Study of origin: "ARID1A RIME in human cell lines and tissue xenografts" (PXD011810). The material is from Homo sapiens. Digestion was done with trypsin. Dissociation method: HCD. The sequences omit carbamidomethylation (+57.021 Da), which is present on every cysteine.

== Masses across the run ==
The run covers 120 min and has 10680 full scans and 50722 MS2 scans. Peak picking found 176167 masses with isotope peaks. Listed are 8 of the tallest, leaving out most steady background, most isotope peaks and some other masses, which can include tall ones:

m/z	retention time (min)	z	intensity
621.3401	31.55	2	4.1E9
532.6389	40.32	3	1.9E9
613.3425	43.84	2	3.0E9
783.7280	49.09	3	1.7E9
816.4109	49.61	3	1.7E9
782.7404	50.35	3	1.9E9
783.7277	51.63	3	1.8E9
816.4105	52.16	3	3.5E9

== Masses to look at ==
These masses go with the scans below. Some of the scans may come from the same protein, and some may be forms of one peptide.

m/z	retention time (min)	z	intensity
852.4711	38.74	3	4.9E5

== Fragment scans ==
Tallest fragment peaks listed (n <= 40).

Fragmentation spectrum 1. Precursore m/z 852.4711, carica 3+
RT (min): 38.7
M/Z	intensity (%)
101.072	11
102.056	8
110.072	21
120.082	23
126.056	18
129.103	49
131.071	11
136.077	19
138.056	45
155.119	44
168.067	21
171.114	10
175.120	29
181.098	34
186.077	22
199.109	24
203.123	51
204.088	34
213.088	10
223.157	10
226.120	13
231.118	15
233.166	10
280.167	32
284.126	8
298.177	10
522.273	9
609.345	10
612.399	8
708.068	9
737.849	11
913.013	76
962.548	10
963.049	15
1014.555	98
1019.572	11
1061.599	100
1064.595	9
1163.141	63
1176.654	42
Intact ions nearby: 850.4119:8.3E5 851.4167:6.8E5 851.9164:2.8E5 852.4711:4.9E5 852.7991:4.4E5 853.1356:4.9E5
Assignment: no reliable match

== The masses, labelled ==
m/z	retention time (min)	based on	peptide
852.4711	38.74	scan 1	unlabelled